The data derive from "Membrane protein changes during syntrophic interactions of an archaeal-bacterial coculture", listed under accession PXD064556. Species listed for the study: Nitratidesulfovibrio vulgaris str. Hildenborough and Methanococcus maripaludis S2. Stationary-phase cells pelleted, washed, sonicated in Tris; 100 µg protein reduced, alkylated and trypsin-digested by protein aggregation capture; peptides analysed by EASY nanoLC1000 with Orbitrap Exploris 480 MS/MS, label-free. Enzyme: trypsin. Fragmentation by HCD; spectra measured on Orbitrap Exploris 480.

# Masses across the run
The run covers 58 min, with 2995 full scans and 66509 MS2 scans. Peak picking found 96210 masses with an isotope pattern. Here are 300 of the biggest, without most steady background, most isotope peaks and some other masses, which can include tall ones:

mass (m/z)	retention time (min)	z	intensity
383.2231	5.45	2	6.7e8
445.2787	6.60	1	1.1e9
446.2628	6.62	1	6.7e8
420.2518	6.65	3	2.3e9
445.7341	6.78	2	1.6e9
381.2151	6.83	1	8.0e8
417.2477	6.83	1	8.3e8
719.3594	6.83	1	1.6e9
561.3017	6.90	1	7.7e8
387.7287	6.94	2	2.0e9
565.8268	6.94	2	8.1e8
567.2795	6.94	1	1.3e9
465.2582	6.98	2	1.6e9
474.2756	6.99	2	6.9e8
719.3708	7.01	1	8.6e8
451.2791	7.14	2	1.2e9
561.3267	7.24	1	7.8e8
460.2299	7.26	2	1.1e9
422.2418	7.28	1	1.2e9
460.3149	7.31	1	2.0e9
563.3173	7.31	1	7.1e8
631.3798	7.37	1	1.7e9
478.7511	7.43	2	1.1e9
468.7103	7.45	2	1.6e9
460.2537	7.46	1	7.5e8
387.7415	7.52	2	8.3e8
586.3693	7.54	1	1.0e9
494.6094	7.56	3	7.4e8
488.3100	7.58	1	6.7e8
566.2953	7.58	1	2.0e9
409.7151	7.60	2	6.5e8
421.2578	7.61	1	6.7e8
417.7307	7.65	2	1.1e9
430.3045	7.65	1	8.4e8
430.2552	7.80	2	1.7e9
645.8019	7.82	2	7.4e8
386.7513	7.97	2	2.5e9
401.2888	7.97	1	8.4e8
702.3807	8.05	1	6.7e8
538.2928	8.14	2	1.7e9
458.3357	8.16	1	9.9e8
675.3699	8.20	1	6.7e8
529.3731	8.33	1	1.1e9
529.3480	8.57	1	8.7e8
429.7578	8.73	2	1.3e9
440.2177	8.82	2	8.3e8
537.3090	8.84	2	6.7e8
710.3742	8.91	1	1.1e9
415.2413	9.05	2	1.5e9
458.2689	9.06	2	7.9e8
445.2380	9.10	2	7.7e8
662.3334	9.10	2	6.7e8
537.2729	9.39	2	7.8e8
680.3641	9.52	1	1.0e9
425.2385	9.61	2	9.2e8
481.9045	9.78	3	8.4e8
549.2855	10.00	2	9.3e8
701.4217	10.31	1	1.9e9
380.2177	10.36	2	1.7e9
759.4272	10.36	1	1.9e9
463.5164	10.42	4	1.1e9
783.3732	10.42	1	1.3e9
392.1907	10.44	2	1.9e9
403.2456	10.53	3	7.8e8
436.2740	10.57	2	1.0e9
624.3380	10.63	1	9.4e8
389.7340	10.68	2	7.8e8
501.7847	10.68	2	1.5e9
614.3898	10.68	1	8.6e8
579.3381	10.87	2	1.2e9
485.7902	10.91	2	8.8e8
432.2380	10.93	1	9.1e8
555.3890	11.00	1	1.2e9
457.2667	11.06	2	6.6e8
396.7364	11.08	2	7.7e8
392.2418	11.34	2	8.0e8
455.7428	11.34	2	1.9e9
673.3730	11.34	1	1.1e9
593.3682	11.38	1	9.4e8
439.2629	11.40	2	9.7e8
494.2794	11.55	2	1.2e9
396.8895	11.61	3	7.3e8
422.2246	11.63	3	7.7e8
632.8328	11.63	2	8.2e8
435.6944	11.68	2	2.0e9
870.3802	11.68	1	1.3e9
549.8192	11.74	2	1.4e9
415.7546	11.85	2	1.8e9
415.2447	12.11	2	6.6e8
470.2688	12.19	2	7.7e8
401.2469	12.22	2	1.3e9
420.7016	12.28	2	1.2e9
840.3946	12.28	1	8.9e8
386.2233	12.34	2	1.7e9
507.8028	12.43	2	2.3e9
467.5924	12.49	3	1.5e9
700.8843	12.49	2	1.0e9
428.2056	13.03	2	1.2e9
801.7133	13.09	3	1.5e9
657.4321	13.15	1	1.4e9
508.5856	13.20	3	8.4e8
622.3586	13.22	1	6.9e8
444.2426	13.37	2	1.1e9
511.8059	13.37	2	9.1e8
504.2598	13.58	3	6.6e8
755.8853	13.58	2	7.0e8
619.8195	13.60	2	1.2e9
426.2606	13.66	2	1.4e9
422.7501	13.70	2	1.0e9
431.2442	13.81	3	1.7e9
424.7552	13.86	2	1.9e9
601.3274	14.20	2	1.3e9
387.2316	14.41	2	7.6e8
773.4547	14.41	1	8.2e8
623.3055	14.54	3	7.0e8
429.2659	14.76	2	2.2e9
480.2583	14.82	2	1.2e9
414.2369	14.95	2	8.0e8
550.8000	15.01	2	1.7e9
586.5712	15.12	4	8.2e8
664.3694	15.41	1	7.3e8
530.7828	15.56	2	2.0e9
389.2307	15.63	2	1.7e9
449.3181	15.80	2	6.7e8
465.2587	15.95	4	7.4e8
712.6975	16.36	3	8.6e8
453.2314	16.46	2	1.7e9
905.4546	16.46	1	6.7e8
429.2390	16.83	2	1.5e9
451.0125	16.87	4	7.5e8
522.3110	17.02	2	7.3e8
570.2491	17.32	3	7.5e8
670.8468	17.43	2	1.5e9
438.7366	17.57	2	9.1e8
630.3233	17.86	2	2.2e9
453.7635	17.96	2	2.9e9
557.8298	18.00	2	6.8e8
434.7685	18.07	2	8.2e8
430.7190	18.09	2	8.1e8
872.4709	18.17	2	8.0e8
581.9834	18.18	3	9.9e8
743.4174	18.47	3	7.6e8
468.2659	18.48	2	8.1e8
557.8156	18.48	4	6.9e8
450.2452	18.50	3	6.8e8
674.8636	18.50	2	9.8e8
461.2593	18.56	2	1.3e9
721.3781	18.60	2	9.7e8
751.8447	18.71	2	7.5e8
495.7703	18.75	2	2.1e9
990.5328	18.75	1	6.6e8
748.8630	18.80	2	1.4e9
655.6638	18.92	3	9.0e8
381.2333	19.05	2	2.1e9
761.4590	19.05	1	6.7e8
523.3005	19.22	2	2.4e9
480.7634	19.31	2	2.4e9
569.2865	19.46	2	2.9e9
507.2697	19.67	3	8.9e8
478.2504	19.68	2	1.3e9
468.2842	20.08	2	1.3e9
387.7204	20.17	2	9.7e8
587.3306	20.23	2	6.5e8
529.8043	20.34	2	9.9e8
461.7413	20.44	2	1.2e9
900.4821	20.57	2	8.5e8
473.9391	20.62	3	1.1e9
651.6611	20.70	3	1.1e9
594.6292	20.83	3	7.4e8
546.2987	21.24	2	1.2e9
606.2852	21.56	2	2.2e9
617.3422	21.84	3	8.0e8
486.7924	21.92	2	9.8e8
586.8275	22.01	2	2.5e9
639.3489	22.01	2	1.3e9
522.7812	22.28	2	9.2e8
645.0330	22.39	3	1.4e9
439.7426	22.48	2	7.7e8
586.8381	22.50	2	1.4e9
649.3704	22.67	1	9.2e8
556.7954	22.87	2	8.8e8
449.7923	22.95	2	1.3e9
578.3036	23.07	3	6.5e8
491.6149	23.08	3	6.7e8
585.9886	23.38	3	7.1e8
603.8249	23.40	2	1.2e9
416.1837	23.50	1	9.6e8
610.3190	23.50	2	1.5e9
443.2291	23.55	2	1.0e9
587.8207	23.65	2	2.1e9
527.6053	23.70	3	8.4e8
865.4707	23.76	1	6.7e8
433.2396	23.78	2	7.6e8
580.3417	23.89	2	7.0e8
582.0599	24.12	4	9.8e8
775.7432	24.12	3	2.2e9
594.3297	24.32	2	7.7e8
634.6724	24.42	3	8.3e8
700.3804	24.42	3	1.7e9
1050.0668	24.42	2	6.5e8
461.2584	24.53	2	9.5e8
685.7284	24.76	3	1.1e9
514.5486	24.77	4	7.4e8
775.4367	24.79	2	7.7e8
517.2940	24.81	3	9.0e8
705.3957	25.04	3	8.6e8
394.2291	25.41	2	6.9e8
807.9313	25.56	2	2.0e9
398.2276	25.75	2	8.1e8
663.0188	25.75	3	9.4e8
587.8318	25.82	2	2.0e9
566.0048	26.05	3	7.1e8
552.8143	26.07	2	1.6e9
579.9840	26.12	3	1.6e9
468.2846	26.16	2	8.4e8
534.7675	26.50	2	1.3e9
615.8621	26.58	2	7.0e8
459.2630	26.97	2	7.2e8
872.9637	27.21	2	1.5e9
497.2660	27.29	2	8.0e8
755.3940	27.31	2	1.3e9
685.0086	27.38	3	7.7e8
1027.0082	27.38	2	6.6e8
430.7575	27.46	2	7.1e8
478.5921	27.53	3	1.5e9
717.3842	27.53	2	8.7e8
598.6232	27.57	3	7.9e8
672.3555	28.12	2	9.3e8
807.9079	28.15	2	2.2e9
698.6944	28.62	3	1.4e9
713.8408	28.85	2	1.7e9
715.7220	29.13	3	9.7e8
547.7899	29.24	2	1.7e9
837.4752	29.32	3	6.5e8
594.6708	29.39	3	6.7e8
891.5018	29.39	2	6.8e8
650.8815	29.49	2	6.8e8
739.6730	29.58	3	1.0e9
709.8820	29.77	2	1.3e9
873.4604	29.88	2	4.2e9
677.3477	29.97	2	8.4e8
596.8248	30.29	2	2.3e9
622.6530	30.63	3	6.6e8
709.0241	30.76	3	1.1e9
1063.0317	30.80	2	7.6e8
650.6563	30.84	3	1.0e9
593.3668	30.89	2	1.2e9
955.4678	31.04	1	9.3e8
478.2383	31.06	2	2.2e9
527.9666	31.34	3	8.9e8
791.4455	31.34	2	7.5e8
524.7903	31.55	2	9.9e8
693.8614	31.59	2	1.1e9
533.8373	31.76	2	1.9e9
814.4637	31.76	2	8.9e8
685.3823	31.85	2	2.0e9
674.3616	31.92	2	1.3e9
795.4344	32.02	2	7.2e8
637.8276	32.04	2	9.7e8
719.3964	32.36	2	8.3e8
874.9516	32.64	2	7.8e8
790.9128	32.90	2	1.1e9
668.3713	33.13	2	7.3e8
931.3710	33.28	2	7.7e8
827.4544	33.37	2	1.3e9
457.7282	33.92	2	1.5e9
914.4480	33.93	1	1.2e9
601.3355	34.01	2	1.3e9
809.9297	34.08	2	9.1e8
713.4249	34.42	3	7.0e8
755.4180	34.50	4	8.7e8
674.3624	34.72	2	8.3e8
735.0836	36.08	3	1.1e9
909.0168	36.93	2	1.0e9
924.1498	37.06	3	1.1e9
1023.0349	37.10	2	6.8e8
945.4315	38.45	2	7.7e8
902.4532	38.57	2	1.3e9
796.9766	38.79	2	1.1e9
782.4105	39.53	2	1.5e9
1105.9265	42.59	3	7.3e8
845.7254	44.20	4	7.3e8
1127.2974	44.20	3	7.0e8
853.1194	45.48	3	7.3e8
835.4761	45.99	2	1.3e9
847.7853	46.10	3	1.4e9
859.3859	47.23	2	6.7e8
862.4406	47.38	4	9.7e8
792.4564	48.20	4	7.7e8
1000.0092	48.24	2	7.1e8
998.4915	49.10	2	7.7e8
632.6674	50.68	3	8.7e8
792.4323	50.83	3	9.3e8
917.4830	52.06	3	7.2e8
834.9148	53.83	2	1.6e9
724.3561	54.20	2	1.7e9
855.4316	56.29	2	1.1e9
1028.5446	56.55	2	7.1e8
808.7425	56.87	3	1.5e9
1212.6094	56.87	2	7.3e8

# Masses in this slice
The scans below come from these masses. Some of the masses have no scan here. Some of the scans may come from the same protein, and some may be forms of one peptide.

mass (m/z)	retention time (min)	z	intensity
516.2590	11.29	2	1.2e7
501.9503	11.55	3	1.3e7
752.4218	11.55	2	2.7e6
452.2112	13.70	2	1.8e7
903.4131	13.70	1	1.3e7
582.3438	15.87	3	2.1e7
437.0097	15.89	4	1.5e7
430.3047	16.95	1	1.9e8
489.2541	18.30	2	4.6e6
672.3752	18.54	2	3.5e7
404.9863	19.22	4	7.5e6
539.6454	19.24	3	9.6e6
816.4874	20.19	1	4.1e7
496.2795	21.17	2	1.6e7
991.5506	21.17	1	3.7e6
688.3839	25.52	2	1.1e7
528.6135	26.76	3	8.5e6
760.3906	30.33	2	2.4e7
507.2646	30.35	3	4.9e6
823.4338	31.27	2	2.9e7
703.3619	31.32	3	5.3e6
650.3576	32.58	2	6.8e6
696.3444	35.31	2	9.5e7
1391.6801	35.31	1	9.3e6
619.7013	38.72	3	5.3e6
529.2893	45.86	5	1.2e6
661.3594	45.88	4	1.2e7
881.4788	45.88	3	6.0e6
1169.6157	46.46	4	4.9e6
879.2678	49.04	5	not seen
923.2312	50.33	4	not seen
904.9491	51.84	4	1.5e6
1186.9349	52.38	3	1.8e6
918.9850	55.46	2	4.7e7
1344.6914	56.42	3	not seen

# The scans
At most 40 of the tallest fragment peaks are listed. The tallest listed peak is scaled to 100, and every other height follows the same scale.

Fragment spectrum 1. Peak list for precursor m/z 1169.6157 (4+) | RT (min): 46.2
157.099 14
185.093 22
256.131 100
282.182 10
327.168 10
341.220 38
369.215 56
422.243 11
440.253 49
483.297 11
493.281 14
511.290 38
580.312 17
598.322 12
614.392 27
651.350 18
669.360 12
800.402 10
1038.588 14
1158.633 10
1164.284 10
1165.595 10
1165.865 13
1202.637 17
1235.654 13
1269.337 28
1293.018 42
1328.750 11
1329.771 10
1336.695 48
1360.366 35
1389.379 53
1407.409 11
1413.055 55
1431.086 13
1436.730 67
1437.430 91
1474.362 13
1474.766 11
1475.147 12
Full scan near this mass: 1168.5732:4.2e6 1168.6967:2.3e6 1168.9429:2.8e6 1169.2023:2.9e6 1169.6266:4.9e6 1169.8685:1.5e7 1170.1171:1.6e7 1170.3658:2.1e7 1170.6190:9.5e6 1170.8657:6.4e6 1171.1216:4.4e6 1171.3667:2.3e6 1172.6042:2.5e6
Assigned peaks: none made
Leading candidate: no reliable match

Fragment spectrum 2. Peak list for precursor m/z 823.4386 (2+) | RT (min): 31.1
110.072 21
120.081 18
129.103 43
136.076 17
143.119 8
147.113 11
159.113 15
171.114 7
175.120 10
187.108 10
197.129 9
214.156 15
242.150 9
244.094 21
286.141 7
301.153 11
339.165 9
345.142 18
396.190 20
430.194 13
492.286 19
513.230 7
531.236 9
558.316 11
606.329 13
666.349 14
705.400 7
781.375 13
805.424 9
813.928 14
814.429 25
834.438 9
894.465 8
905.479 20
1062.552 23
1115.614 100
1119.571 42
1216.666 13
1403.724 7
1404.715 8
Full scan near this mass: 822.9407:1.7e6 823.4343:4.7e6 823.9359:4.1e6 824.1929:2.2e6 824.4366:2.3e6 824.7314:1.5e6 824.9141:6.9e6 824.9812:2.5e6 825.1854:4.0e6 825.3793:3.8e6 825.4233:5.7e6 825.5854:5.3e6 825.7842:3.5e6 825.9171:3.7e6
Assigned peaks:
147.11	y1 +K
492.29	y4 +PFT
606.33	y5 +N
705.40	y6 +V
834.44	y7 +E
905.48	y8 +A
1115.61	y10 +PI
558.32	y10^2
1216.67	y11 +T
187.11	b2 +SV
301.15	b3 +N
430.19	b4 +E
531.24	b5 +T
129.10	y1-H2O
513.23	b5-H2O
159.11	a2
814.43	precursor-H2O^2
244.09	internal NE
345.14	internal NET
120.08	immonium F
Leading candidate: SVNETPIAEVNPFTK 0.90
Source protein: Glutamyl-tRNA(Gln) amidotransferase subunit D (gatD, P61400, Methanococcus maripaludis)

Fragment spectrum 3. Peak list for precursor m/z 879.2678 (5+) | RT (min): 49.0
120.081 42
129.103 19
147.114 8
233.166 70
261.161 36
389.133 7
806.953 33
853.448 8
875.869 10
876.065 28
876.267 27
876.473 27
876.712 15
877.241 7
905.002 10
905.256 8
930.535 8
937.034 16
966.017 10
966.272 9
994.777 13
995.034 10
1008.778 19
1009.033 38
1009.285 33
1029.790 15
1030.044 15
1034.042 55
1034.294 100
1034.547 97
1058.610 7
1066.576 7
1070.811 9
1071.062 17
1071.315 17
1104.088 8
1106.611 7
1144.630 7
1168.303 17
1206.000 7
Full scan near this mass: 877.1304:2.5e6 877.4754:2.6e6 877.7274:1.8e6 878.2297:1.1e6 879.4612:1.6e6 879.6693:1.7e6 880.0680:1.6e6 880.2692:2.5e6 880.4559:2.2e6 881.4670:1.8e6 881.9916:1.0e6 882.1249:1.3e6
Assigned peaks: none made
Leading candidate: unidentified

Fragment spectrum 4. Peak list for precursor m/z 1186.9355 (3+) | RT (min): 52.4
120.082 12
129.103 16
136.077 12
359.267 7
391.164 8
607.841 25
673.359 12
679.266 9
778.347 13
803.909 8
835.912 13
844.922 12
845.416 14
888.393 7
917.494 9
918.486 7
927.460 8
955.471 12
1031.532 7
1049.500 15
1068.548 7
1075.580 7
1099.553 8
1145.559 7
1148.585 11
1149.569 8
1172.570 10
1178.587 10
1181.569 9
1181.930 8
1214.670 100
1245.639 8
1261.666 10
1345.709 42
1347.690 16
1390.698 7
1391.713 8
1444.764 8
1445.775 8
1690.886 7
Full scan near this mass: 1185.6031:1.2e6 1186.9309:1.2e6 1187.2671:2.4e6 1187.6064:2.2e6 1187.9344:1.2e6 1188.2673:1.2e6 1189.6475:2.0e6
Assigned peaks:
359.27	y3 +VIK
917.49	y8
1214.67	y11 +PSL
607.84	y11^2
1345.71	y12 +M
673.36	y12^2
1444.76	y13 +V
1149.57	y21^2
778.35	b7
1261.67	b11
1390.70	b12 +E
129.10	y1-H2O
844.92	b15-H2O^2
845.42	b15-NH3^2
1049.50	b19-NH3^2
120.08	immonium F
136.08	immonium Y
1391.71	b12 M+1
1445.78	y13 M+1
Leading candidate: MDIGDFVKLELENTTYSGTVMPSLNEDTVVIK 0.90
Source protein: Glutamyl-tRNA(Gln) amidotransferase subunit D (gatD, P61400, Methanococcus maripaludis)

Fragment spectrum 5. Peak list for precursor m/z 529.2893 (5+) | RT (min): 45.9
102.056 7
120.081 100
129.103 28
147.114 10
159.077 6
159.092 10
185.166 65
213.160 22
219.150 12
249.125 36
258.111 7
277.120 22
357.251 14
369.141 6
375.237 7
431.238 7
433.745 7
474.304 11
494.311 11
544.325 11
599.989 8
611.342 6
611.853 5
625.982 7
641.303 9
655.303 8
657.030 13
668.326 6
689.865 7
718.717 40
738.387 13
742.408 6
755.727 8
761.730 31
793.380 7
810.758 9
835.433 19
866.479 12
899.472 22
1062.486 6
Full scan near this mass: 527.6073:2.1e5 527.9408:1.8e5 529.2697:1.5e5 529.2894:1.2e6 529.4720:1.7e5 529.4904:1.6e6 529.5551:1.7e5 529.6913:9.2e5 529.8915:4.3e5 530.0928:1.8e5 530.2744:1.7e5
Assigned peaks:
147.11	y1 +K
357.25	y3 +PL
494.31	y4 +H
738.39	y6 +ED
866.48	y7 +K
433.75	y7^2
611.34	y10^2 +ELL
742.41	y12^2 +FD
835.43	y13^2 +W
899.47	y14^2 +K
599.99	y14^3
718.72	y18^3
761.73	y19^3 +E
810.76	y20^3 +F
213.16	b2 +IV
129.10	y1-H2O
185.17	a2
249.13	internal FE-CO
258.11	internal GEA
277.12	internal FE
102.06	immonium E
120.08	immonium F
159.09	immonium W
Leading candidate: IVFEGEAVKWFDELLKEDHPLK 0.99
Source protein: Conserved hypothetical Archael protein (MMP1161, Q6LY32, Methanococcus maripaludis)

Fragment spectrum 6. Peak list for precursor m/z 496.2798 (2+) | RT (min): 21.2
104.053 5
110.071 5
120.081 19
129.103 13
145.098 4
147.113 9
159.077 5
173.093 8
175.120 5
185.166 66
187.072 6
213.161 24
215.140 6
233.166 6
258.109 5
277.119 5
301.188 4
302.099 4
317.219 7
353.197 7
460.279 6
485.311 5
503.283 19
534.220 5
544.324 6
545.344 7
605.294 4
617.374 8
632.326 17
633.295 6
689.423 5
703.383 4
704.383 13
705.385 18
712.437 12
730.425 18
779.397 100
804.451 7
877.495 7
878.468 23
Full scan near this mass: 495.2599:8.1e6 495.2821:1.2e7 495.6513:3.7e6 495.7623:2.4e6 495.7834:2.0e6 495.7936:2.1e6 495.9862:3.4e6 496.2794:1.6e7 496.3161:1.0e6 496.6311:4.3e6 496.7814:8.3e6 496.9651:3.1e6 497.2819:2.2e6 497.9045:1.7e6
Assigned peaks:
147.11	y1 +K
317.22	y3 +AV
503.28	y5 +GE
632.33	y6 +E
779.40	y7 +F
878.47	y8 +V
213.16	b2 +IV
129.10	y1-H2O
185.17	a2
159.08	internal EG-CO
187.07	internal EG
258.11	internal GEA
277.12	internal FE
120.08	immonium F
Leading candidate: IVFEGEAVK 0.99
Source protein: Conserved hypothetical Archael protein (MMP1161, Q6LY32, Methanococcus maripaludis)

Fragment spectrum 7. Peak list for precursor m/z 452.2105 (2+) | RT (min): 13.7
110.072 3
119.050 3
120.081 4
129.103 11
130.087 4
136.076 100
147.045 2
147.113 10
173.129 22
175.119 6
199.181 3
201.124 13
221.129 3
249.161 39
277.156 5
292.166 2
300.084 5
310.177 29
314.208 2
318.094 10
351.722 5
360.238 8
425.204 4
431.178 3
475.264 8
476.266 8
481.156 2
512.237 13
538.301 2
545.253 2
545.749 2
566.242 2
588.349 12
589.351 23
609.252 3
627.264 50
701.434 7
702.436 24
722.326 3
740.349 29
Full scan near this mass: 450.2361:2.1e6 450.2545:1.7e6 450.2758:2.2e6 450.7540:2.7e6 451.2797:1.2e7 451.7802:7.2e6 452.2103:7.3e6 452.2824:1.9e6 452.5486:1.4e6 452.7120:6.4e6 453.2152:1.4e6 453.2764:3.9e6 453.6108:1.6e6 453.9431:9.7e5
Assigned peaks:
147.11	y1 +K
310.18	y2 +Y
425.20	y3 +D
512.24	y4 +S
627.26	y5 +D
740.35	y6 +L
277.16	b2 +YL
129.10	y1-H2O
130.09	y1-NH3
292.17	y2-H2O
609.25	y5-H2O
249.16	a2
300.08	internal DSD-H2O
318.09	internal DSD
431.18	internal LDSD
481.16	internal DSDY
136.08	immonium Y
Leading candidate: YLDSDYK 0.99
Source protein: Conserved hypothetical Archael protein (MMP1161, Q6LY32, Methanococcus maripaludis)

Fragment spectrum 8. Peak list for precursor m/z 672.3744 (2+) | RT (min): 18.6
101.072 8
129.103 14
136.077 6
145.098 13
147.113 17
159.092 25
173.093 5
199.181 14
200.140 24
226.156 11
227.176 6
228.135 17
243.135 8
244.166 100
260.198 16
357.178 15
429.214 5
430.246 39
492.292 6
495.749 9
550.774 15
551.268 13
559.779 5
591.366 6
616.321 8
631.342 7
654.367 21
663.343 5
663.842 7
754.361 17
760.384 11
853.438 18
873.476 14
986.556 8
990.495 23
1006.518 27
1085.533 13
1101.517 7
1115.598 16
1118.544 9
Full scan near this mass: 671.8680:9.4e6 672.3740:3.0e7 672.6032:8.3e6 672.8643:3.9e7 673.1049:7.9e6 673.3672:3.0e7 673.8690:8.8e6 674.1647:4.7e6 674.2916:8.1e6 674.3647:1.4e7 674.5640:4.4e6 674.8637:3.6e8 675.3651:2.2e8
Assigned peaks:
147.11	y1 +K
244.17	y2 +P
631.34	y6
760.38	y7 +E
873.48	y8 +L
986.56	y9 +I
1115.60	y10 +E
228.14	b2 +NI
357.18	b3 +E
129.10	y1-H2O
226.16	y2-H2O
200.14	a2
Leading candidate: NIEILESGDKPK selected as M+1 0.99
Source protein: Glutamyl-tRNA(Gln) amidotransferase subunit D (gatD, P61400, Methanococcus maripaludis)

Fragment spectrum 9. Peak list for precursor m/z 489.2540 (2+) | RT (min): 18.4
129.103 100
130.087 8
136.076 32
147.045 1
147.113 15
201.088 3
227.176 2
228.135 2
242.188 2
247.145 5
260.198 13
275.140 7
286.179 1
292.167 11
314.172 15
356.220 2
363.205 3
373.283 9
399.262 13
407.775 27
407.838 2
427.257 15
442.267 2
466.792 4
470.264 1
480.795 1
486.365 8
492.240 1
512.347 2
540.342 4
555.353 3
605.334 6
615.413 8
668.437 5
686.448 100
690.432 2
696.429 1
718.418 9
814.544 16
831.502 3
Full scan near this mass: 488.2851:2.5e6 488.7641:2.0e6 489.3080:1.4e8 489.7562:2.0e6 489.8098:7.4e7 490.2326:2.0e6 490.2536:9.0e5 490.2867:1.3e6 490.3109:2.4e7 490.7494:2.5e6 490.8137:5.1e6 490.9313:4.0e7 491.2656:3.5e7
Assigned peaks: none made
Leading candidate: no reliable match
Seems to contain ions of: YKAEILLK/2 at m/z 489.31, with y1 147.11, y2 260.20, b2 292.17, b3 363.21, y3 373.28, y4 486.37, y6 686.45, b6 718.42, y7 814.54, b7 831.50

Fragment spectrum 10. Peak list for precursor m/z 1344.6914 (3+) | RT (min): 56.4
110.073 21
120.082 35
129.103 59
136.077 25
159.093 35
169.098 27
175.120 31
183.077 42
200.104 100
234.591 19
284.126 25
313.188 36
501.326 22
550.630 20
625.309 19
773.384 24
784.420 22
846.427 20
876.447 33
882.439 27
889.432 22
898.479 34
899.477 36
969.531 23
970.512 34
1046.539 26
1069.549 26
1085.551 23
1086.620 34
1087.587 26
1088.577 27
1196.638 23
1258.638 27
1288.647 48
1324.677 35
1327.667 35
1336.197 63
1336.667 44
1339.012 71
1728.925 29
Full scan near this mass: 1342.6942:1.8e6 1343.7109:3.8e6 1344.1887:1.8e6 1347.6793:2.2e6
Assigned peaks: none made
Leading candidate: no peptide assigned

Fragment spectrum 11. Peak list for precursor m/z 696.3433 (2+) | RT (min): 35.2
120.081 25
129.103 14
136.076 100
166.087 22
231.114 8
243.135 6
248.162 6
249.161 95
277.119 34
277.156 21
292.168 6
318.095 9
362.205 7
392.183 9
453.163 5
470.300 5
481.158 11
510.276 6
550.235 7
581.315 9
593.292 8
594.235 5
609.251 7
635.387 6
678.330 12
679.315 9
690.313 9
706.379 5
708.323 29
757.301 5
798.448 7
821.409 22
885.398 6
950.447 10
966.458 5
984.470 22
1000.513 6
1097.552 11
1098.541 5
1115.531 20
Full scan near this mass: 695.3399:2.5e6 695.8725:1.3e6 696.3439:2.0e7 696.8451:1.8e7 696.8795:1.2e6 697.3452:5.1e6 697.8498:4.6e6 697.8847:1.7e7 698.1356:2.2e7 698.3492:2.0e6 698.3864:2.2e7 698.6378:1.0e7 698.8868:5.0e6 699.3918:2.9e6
Against scan 7, this peptide measures about 488.27 Da heavier. Shared peaks include scan 7's b2. Shifted by that mass: that scan's y1 to 635.39 (y5 here), y2 to 798.45 (y6 here), y4 to 1000.51 (y8 here), y5 to 1115.53 (y9 here).
Assigned peaks:
166.09	y1 +F
635.39	y5
798.45	y6 +Y
1000.51	y8 +SD
1115.53	y9 +D
277.16	b2 +YL
392.18	b3 +D
594.24	b5 +SD
757.30	b6 +Y
885.40	b7 +K
984.47	b8 +V
1097.55	b9 +I
277.12	y2-H2O
966.46	b8-H2O
249.16	a2
243.14	internal IE
292.17	internal YK
318.10	internal DSD
470.30	internal KVIE
481.16	internal DSDY
120.08	immonium F
136.08	immonium Y
Leading candidate: YLDSDYKVIEF 0.99
Source protein: Conserved hypothetical Archael protein (MMP1161, Q6LY32, Methanococcus maripaludis)

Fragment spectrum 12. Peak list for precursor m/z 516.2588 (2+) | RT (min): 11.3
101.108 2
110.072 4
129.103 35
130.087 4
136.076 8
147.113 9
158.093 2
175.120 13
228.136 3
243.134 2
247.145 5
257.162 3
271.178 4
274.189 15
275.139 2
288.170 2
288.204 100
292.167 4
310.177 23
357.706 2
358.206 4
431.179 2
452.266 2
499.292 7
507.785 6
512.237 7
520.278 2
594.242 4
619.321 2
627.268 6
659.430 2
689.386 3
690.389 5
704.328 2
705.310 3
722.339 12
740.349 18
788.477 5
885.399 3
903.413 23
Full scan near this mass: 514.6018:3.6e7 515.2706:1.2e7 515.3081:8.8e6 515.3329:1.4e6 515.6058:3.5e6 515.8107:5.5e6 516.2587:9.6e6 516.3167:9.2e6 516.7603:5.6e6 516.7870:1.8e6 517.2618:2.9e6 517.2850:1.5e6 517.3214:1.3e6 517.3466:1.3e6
Relative to scan 7, this peptide measures about 128.10 Da heavier. The peaks in common include scan 7's y1, y2, y4, y5 and y6.
Assigned peaks:
147.11	y1 +K
310.18	y2 +Y
512.24	y4 +SD
627.27	y5 +D
740.35	y6 +L
903.41	y7 +Y
292.17	b2 +KY
520.28	b4 +LD
722.34	b6 +SD
885.40	b7 +Y
129.10	y1-H2O
130.09	y1-NH3
275.14	b2-NH3
704.33	b6-H2O
705.31	b6-NH3
101.11	a1
431.18	internal LDSD
136.08	immonium Y
Leading candidate: KYLDSDYK 0.99
Source protein: Conserved hypothetical Archael protein (MMP1161, Q6LY32, Methanococcus maripaludis)

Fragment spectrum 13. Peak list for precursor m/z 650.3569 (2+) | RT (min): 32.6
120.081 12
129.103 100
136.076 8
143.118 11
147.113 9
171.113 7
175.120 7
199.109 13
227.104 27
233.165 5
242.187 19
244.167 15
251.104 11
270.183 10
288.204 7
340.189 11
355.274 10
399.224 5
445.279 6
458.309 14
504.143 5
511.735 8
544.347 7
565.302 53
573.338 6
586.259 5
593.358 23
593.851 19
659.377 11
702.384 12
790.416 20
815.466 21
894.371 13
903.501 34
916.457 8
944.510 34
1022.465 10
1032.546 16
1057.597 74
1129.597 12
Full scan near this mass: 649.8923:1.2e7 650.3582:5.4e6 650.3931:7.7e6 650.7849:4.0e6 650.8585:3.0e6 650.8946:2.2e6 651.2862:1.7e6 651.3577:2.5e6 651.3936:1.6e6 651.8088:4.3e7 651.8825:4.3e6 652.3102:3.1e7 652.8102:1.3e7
Assigned peaks:
147.11	y1 +K
445.28	y4 +ANI
544.35	y5 +V
659.38	y6 +D
790.42	y7 +M
903.50	y8 +L
1032.55	y9 +E
1129.60	y10 +P
565.30	y10^2
171.11	b2 +AV
129.10	y1-H2O
143.12	a2
340.19	internal PEL
586.26	internal PELMD
Leading candidate: AVPELMDVANIK 0.99
Source protein: Glutamyl-tRNA(Gln) amidotransferase subunit D (gatD, P61400, Methanococcus maripaludis)
Apparently also in the isolation window: IKLELEDLGLR/2 at m/z 649.89, with y1 175.12, b2 242.19, y2 288.20, b3 355.27, y4 458.31, y5 573.34, y6 702.38, y7 815.47, y8 944.51, y9 1057.60

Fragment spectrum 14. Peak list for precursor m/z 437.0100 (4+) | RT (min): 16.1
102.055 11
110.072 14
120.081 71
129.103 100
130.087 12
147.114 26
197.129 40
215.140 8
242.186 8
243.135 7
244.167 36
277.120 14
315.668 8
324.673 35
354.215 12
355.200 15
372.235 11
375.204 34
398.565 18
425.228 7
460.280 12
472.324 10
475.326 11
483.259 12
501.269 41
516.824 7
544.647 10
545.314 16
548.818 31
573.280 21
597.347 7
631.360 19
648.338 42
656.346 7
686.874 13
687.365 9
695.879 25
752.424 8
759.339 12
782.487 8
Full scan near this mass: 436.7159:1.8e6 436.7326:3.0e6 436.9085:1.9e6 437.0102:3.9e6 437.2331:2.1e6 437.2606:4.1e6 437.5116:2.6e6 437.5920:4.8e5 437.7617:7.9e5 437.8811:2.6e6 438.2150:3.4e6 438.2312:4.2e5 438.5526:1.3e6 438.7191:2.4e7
Assigned peaks:
147.11	y1 +K
475.33	y4 +SLK
782.49	y7 +GHI
460.28	y8^2 +H
516.82	y9^2 +L
631.36	y11^2 +ND
695.88	y12^2 +E
752.42	y13^2 +I
544.65	y14^3 +K
242.19	b2 +IK
129.10	y1-H2O
130.09	y1-NH3
686.87	y12-H2O^2
687.37	y12-NH3^2
102.06	immonium E
110.07	immonium H
Leading candidate: IKIENDLHGHISLKK 0.99
Source protein: Conserved hypothetical Archael protein (MMP1161, Q6LY32, Methanococcus maripaludis)

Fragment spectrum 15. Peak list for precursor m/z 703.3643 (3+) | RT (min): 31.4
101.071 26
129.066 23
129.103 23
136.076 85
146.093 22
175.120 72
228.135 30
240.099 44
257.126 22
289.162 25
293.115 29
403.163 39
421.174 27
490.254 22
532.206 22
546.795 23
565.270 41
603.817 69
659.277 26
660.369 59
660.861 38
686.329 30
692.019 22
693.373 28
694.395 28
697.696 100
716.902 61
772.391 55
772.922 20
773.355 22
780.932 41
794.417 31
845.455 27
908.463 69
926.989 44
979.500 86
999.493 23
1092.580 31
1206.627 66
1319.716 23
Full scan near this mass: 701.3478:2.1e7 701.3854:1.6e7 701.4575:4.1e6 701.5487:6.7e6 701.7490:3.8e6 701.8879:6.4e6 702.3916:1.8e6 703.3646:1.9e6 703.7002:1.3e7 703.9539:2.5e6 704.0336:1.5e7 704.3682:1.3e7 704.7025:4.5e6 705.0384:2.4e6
Assigned peaks: none made
Leading candidate: no reliable match

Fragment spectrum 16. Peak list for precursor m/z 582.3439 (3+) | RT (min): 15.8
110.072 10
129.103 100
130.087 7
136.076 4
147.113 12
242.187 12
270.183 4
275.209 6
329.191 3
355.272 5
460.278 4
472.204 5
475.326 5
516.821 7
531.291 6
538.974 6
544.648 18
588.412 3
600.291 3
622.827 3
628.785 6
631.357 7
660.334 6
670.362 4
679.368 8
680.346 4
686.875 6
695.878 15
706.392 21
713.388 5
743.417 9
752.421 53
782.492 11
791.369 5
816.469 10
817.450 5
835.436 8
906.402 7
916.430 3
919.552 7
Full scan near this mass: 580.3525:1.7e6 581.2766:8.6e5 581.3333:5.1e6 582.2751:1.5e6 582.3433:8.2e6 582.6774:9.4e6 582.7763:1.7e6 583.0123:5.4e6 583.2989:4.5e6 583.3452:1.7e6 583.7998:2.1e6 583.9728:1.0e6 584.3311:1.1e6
Same neutral mass as scan 14, at another charge and at about the same time. Recurring here: scan 14's y4, y7, y8^2, y9^2, y11^2, y12^2, y13^2 and y14^3.
Assigned peaks:
147.11	y1 +K
275.21	y2 +K
475.33	y4 +SL
588.41	y5 +I
782.49	y7 +GH
919.55	y8 +H
460.28	y8^2
516.82	y9^2 +L
631.36	y11^2 +ND
695.88	y12^2 +E
752.42	y13^2 +I
816.47	y14^2 +K
544.65	y14^3
242.19	b2 +IK
355.27	b3 +I
713.39	b6 +END
679.37	b12^2
129.10	y1-H2O
130.09	y1-NH3
686.88	y12-H2O^2
743.42	y13-H2O^2
670.36	b12-H2O^2
472.20	internal IEND
110.07	immonium H
Leading candidate: IKIENDLHGHISLKK 0.99
Source protein: Conserved hypothetical Archael protein (MMP1161, Q6LY32, Methanococcus maripaludis)

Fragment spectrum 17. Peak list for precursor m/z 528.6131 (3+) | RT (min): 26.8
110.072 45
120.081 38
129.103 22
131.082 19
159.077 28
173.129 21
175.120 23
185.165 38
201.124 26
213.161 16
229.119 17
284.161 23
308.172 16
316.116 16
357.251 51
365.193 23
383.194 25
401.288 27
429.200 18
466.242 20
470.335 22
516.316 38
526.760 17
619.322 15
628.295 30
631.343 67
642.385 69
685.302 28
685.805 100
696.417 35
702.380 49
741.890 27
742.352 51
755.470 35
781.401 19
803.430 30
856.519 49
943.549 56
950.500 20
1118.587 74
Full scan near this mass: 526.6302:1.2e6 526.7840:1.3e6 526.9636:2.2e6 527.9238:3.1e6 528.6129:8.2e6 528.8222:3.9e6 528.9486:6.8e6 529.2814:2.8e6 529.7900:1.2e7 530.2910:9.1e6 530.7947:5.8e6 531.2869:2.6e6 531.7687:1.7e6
Assigned peaks:
175.12	y1 +R
401.29	y3 +LI
516.32	y4 +D
631.34	y5 +D
702.38	y6 +A
803.43	y7 +T
950.50	y8 +F
1118.59	y10 +PA
741.89	y14^2
159.08	b2 +TG
466.24	b5 +AVH
781.40	b8 +PAF
619.32	y11-H2O^2
131.08	a2
229.12	internal DL
308.17	internal AVH
365.19	internal GAVH
110.07	immonium H
120.08	immonium F
Leading candidate: TGAVHPAFTADDLIR 0.99
Source protein: Glutamyl-tRNA(Gln) amidotransferase subunit D (gatD, P61400, Methanococcus maripaludis)
Apparently also in the isolation window: ISTIGDIPIK/2 at m/z 528.82, with b2 201.12, y3 357.25, y4 470.34, y6 642.39, y7 755.47, y8 856.52, y9 943.55

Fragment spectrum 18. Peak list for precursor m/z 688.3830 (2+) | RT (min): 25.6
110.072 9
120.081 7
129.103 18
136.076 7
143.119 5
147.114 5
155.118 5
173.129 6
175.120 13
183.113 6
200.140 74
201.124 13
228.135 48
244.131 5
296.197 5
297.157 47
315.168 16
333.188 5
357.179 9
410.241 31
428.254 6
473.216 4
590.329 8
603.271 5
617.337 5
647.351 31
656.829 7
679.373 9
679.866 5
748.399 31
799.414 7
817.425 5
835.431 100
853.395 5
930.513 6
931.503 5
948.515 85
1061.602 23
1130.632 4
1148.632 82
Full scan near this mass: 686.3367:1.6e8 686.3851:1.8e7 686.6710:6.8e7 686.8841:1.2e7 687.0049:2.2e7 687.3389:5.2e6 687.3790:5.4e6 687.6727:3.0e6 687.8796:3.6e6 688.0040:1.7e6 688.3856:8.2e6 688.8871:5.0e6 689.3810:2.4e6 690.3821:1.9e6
Assigned peaks:
175.12	y1 +R
333.19	y3 +AS
590.33	y6 +GTV
647.35	y7 +G
748.40	y8 +T
835.43	y9 +S
948.52	y10 +L
1061.60	y11 +I
1148.63	y12 +S
228.14	b2 +NI
315.17	b3 +S
428.25	b4 +I
817.43	y9-H2O
930.51	y10-H2O
1130.63	y12-H2O
297.16	b3-H2O
410.24	b4-H2O
200.14	a2
679.37	precursor-H2O^2
679.87	precursor-NH3^2
173.13	internal IS-CO
183.11	internal IS-H2O
201.12	internal IS
Leading candidate: NISILSTGGTVASR 0.99
Source protein: Glutamyl-tRNA(Gln) amidotransferase subunit D (gatD, P61400, Methanococcus maripaludis)

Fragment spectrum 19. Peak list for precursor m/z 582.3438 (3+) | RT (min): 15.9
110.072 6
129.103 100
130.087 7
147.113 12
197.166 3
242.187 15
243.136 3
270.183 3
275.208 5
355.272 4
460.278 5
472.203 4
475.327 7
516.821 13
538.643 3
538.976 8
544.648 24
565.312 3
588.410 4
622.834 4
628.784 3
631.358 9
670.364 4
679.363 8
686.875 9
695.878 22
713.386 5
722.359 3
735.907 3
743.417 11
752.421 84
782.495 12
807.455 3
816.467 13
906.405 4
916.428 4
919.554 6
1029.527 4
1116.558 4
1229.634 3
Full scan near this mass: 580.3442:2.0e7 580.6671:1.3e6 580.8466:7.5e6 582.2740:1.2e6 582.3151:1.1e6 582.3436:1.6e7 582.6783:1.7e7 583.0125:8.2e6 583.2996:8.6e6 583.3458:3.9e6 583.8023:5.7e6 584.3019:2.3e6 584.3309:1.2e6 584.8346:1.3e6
The same precursor as scan 16 and at about the same time. The peaks in common include scan 16's y8, y8^2, y9^2, y11^2, y12^2, y13^2, y14^2 and y14^3.
Assigned peaks:
147.11	y1 +K
275.21	y2 +K
475.33	y4 +SL
588.41	y5 +I
782.50	y7 +GH
919.55	y8 +H
460.28	y8^2
516.82	y9^2 +L
631.36	y11^2 +ND
695.88	y12^2 +E
752.42	y13^2 +I
816.47	y14^2 +K
544.65	y14^3
242.19	b2 +IK
355.27	b3 +I
713.39	b6 +END
679.36	b12^2
735.91	b13^2 +L
129.10	y1-H2O
130.09	y1-NH3
686.88	y12-H2O^2
743.42	y13-H2O^2
807.46	y14-H2O^2
670.36	b12-H2O^2
243.14	internal IE
472.20	internal IEND
110.07	immonium H
Leading candidate: IKIENDLHGHISLKK 0.99
Source protein: Conserved hypothetical Archael protein (MMP1161, Q6LY32, Methanococcus maripaludis)

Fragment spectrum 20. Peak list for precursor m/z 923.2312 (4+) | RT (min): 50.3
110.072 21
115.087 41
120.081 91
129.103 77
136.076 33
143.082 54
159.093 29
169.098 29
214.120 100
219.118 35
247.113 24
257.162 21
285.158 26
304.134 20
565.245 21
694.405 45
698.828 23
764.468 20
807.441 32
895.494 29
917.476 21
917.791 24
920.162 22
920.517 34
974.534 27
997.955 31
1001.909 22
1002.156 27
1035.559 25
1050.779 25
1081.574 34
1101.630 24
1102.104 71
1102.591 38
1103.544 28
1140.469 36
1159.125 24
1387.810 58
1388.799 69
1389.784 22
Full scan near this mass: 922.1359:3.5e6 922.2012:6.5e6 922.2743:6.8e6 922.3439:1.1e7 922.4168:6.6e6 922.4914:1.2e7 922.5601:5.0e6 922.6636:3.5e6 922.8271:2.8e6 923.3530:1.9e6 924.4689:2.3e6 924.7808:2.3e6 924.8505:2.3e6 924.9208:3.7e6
Assigned peaks: none made
Leading candidate: not identified

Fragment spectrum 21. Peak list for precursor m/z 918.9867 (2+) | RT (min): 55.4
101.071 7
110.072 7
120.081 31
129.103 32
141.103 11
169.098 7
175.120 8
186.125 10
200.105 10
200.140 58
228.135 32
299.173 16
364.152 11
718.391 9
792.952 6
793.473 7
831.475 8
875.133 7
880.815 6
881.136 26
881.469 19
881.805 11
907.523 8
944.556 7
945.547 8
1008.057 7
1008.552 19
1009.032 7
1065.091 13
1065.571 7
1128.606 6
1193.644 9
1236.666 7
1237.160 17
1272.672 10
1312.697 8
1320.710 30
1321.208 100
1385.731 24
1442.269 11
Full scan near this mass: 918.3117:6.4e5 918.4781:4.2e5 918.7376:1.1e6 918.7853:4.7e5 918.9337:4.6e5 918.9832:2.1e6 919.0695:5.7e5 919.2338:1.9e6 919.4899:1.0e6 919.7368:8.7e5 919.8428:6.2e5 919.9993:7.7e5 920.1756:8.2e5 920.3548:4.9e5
Assigned peaks: none made
Leading candidate: unknown

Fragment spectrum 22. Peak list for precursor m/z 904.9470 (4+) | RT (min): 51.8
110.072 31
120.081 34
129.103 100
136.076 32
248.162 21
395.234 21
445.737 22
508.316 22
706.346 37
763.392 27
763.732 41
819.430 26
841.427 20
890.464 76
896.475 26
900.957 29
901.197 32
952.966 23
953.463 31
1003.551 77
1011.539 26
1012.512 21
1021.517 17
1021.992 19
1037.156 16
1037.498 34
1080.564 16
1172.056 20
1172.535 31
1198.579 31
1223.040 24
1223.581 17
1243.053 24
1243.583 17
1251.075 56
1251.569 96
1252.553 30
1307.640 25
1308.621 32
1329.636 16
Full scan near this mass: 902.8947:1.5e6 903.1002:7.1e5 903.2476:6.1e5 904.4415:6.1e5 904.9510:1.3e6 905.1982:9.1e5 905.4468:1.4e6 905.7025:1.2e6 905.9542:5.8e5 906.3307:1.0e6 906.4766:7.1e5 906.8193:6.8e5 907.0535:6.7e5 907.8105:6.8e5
Assigned peaks: none made
Leading candidate: not identified

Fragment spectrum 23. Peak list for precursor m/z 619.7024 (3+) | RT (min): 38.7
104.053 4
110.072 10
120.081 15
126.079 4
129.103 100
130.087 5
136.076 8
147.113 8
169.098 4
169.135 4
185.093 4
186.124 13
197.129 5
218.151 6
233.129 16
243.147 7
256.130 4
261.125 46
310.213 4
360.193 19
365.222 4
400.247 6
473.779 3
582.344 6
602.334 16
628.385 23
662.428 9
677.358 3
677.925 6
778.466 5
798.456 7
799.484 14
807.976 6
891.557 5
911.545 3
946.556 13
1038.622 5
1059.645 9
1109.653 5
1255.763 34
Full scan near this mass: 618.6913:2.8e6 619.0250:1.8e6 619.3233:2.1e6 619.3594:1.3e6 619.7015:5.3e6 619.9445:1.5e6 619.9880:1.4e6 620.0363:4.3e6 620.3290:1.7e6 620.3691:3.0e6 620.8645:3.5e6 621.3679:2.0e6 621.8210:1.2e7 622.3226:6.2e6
Assigned peaks:
147.11	y1 +K
218.15	y2 +A
365.22	y3 +F
662.43	y6 +ALL
799.48	y7 +H
400.25	y7^2
946.56	y8 +F
473.78	y8^2
1059.65	y9 +I
1255.76	y11 +PV
628.39	y11^2
677.93	y12^2 +V
807.98	y14^2 +PY
243.15	b3 +GGK
602.33	b6 +PYV
798.46	b8 +PV
911.55	b9 +I
129.10	y1-H2O
130.09	y1-NH3
169.14	internal VP-CO
186.12	internal GK
197.13	internal VP
233.13	internal PY-CO
261.13	internal PY
310.21	internal PVI
360.19	internal PYV
110.07	immonium H
120.08	immonium F
136.08	immonium Y
Leading candidate: GGKPYVPVIFHALLFAK 0.98
Source protein: Conserved hypothetical Archael protein (MMP1161, Q6LY32, Methanococcus maripaludis)

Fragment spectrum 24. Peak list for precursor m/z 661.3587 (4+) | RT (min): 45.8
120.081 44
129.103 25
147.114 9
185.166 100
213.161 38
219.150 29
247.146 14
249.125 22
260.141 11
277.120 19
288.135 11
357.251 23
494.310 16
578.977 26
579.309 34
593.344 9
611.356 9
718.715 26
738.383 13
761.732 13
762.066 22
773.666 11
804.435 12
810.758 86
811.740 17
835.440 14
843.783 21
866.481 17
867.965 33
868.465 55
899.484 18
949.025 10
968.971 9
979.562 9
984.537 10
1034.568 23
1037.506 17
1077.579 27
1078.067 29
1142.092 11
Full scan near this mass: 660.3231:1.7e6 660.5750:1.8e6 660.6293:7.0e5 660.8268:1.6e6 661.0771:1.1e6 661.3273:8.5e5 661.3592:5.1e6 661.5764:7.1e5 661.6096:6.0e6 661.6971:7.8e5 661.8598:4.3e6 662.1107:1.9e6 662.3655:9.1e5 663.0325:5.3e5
The same neutral mass as scan 5, in a different charge state and at about the same time. The peaks in common include that scan's y6, y7, y10^2, y13^2, y14^2, y18^3, y19^3 and y20^3.
Assigned peaks:
147.11	y1 +K
357.25	y3 +PL
494.31	y4 +H
738.38	y6 +ED
866.48	y7 +K
979.56	y8 +L
611.36	y10^2 +EL
835.44	y13^2 +WFD
899.48	y14^2 +K
949.03	y15^2 +V
984.54	y16^2 +A
1077.58	y18^2 +GE
718.72	y18^3
1142.09	y19^2 +E
761.73	y19^3
810.76	y20^3 +F
843.78	y21^3 +V
213.16	b2 +IV
129.10	y1-H2O
185.17	a2
219.15	internal VF-CO
247.15	internal VF
249.13	internal FE-CO
277.12	internal FE
120.08	immonium F
762.07	y19^3 M+1
Leading candidate: IVFEGEAVKWFDELLKEDHPLK 0.99
Source protein: Conserved hypothetical Archael protein (MMP1161, Q6LY32, Methanococcus maripaludis)

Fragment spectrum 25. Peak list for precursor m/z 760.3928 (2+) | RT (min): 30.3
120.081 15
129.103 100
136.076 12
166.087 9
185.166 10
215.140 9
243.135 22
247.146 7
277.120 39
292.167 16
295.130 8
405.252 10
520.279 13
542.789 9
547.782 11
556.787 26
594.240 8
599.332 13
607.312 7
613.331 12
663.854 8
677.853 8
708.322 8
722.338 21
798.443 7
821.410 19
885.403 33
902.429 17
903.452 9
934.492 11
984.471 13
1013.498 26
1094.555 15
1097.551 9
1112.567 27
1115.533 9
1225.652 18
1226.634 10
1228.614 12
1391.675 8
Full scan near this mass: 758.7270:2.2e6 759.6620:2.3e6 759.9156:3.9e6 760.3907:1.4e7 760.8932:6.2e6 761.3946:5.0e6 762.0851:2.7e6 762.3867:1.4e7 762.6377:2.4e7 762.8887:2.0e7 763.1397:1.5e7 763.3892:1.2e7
Against scan 11, this peptide measures about 128.10 Da heavier. Recurring here: that scan's y1, y6 and y9. Shifted by that mass: that scan's b2 to 405.25 (b3 here), b3 to 520.28 (b4 here), b5 to 722.34 (b6 here), b6 to 885.40 (b7 here), b7 to 1013.50 (b8 here).
Assigned peaks:
166.09	y1 +F
295.13	y2 +E
798.44	y6
1115.53	y9 +DSD
1228.61	y10 +L
1391.68	y11 +Y
292.17	b2 +KY
405.25	b3 +L
520.28	b4 +D
607.31	b5 +S
722.34	b6 +D
885.40	b7 +Y
1013.50	b8 +K
1112.57	b9 +V
556.79	b9^2
1225.65	b10 +I
613.33	b10^2
677.85	b11^2 +E
277.12	y2-H2O
1094.56	b9-H2O
547.78	b9-H2O^2
215.14	internal IE-CO
243.14	internal IE
120.08	immonium F
136.08	immonium Y
Leading candidate: KYLDSDYKVIEF 0.99
Source protein: Conserved hypothetical Archael protein (MMP1161, Q6LY32, Methanococcus maripaludis)

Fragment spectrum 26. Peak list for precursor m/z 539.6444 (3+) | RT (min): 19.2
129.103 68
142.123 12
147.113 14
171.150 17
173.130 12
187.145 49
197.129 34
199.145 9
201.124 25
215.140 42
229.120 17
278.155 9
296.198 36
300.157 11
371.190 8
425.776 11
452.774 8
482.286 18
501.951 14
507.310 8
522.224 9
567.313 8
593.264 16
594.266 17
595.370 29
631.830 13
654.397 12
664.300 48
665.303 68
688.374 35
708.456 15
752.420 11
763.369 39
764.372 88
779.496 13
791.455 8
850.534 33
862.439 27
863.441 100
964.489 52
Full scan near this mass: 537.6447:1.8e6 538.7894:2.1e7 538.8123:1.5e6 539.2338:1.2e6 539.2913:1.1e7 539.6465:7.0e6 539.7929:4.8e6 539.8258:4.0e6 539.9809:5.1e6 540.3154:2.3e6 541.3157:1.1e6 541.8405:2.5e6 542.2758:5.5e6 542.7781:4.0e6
Against scan 19, this peptide measures about 128.10 Da lighter. Shared peaks include scan 19's y1. Moved by the same mass, divided by the ion's charge: scan 19's y7 to 654.40 (y6 here), y8 to 791.46 (y7 here), y9^2 to 452.77 (y8^2 here), y11^2 to 567.31 (y10^2 here), y12^2 to 631.83 (y11^2 here).
Assigned peaks:
147.11	y1 +K
654.40	y6
791.46	y7 +H
452.77	y8^2 +L
567.31	y10^2 +ND
631.83	y11^2 +E
688.37	y12^2 +I
752.42	y13^2 +K
501.95	y13^3
129.10	y1-H2O
Leading candidate: IKIENDLHGHISLK 0.90
Source protein: Conserved hypothetical Archael protein (MMP1161, Q6LY32, Methanococcus maripaludis)
Apparently also in the isolation window: ITVVAADEMK/2 at m/z 538.79, with b2 215.14, y2 278.16, y4 522.22, y5 593.26, y6 664.30, y7 763.37, y8 862.44

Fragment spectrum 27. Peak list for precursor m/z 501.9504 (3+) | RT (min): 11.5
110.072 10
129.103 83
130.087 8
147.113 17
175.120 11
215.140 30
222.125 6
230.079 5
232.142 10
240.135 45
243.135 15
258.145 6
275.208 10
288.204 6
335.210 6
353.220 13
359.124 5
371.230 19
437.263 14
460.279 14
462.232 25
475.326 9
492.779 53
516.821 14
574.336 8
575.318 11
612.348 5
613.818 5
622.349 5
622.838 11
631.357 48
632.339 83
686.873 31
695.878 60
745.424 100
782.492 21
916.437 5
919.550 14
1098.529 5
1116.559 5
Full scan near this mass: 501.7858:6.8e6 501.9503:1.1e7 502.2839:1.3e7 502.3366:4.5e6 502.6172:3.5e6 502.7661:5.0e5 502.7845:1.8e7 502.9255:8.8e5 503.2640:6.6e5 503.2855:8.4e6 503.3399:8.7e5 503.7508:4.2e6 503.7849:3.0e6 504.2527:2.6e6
Compared with scan 19, this peptide measures about 241.18 Da lighter. Recurring here: that scan's y2, y4, y7, y8, y8^2, y9^2, y11^2 and y12^2.
Assigned peaks:
147.11	y1 +K
275.21	y2 +K
475.33	y4 +SL
782.49	y7 +GHI
919.55	y8 +H
460.28	y8^2
516.82	y9^2 +L
574.34	y10^2 +D
631.36	y11^2 +N
695.88	y12^2 +E
243.14	b2 +IE
916.44	b8
129.10	y1-H2O
130.09	y1-NH3
622.35	y11-H2O^2
622.84	y11-NH3^2
686.87	y12-H2O^2
1098.53	b10-H2O
215.14	a2
359.12	internal END
110.07	immonium H
Leading candidate: IENDLHGHISLKK 0.99
Source protein: Conserved hypothetical Archael protein (MMP1161, Q6LY32, Methanococcus maripaludis)

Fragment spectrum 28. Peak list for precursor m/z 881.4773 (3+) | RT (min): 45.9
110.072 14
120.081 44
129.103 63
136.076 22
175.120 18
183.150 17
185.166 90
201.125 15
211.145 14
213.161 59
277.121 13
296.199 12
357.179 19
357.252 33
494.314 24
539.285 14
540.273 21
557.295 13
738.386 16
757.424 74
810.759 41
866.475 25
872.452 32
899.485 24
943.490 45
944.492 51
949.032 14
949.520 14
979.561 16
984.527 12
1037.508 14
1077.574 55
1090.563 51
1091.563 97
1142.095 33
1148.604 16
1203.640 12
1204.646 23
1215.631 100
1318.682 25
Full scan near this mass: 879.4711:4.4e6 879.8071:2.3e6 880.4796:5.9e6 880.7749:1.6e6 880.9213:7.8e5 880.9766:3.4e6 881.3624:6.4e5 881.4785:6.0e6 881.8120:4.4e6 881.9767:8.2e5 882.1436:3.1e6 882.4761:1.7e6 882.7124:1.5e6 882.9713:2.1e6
The same neutral mass as scan 5, at another charge and at about the same time. The peaks in common include scan 5's b2, y3, y4, y6, y7, y14^2 and y20^3.
Assigned peaks:
357.25	y3 +PLK
494.31	y4 +H
738.39	y6 +ED
866.48	y7 +K
979.56	y8 +L
899.49	y14^2
949.03	y15^2 +V
984.53	y16^2 +A
1077.57	y18^2 +GE
1142.10	y19^2 +E
1215.63	y20^2 +F
810.76	y20^3
213.16	b2 +IV
129.10	y1-H2O
944.49	b16-NH3^2
185.17	a2
183.15	internal PL-CO
211.15	internal PL
277.12	internal FE
357.18	internal GEAV
110.07	immonium H
120.08	immonium F
Leading candidate: IVFEGEAVKWFDELLKEDHPLK 0.99
Source protein: Conserved hypothetical Archael protein (MMP1161, Q6LY32, Methanococcus maripaludis)
Apparently also in the isolation window: LSLENLFADPETALAR/2 at m/z 880.47, with y1 175.12, b2 201.13, b5 557.30, y7 757.42, y8 872.45, y9 943.49, y10 1090.56, y11 1203.64

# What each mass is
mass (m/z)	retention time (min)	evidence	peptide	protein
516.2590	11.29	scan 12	KYLDSDYK	Conserved hypothetical Archael protein (Q6LY32)
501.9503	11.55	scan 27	IENDLHGHISLKK	Conserved hypothetical Archael protein (Q6LY32)
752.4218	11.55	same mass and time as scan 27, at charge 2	IENDLHGHISLKK	Conserved hypothetical Archael protein (Q6LY32)
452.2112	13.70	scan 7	YLDSDYK	Conserved hypothetical Archael protein (Q6LY32)
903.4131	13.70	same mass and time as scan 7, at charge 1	YLDSDYK	Conserved hypothetical Archael protein (Q6LY32)
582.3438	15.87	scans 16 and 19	IKIENDLHGHISLKK	Conserved hypothetical Archael protein (Q6LY32)
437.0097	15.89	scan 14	IKIENDLHGHISLKK	Conserved hypothetical Archael protein (Q6LY32)
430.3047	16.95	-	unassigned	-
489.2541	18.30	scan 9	unassigned	-
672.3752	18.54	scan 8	NIEILESGDKPK selected as M+1	gatD
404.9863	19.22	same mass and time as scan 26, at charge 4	IKIENDLHGHISLK	Conserved hypothetical Archael protein (Q6LY32)
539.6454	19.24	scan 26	IKIENDLHGHISLK	Conserved hypothetical Archael protein (Q6LY32)
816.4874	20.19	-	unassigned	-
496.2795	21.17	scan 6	IVFEGEAVK	Conserved hypothetical Archael protein (Q6LY32)
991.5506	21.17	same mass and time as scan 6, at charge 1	IVFEGEAVK	Conserved hypothetical Archael protein (Q6LY32)
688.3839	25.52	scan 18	NISILSTGGTVASR	gatD
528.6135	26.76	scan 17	TGAVHPAFTADDLIR	gatD
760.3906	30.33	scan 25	KYLDSDYKVIEF	Conserved hypothetical Archael protein (Q6LY32)
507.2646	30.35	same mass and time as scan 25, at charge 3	KYLDSDYKVIEF	Conserved hypothetical Archael protein (Q6LY32)
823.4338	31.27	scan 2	SVNETPIAEVNPFTK	gatD
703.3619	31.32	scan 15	unassigned	-
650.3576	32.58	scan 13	AVPELMDVANIK	gatD
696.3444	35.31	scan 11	YLDSDYKVIEF	Conserved hypothetical Archael protein (Q6LY32)
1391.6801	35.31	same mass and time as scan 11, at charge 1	YLDSDYKVIEF	Conserved hypothetical Archael protein (Q6LY32)
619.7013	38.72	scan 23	GGKPYVPVIFHALLFAK	Conserved hypothetical Archael protein (Q6LY32)
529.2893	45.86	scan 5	IVFEGEAVKWFDELLKEDHPLK	Conserved hypothetical Archael protein (Q6LY32)
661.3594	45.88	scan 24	IVFEGEAVKWFDELLKEDHPLK	Conserved hypothetical Archael protein (Q6LY32)
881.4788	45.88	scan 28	IVFEGEAVKWFDELLKEDHPLK	Conserved hypothetical Archael protein (Q6LY32)
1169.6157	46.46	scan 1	unassigned	-
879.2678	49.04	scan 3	unassigned	-
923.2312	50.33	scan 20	unassigned	-
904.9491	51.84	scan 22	unassigned	-
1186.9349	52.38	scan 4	MDIGDFVKLELENTTYSGTVMPSLNEDTVVIK	gatD
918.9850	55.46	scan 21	unassigned	-
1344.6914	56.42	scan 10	unassigned	-

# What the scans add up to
- Scans 2, 4, 8, 13, 17 and 18: 6 peptides of Glutamyl-tRNA(Gln) amidotransferase subunit D (gatD, P61400, Methanococcus maripaludis). These scans cover residues 1-32, 48-59, 75-88, 93-119 and 248-262 of its 418 residues.
- Scans 5, 6, 7, 11, 12, 14, 16, 19, 23, 24, 25, 26, 27 and 28: 10 peptides of Conserved hypothetical Archael protein (MMP1161, Q6LY32, Methanococcus maripaludis). These scans cover residues 13-29, 40-61 and 91-116 of its 116 residues.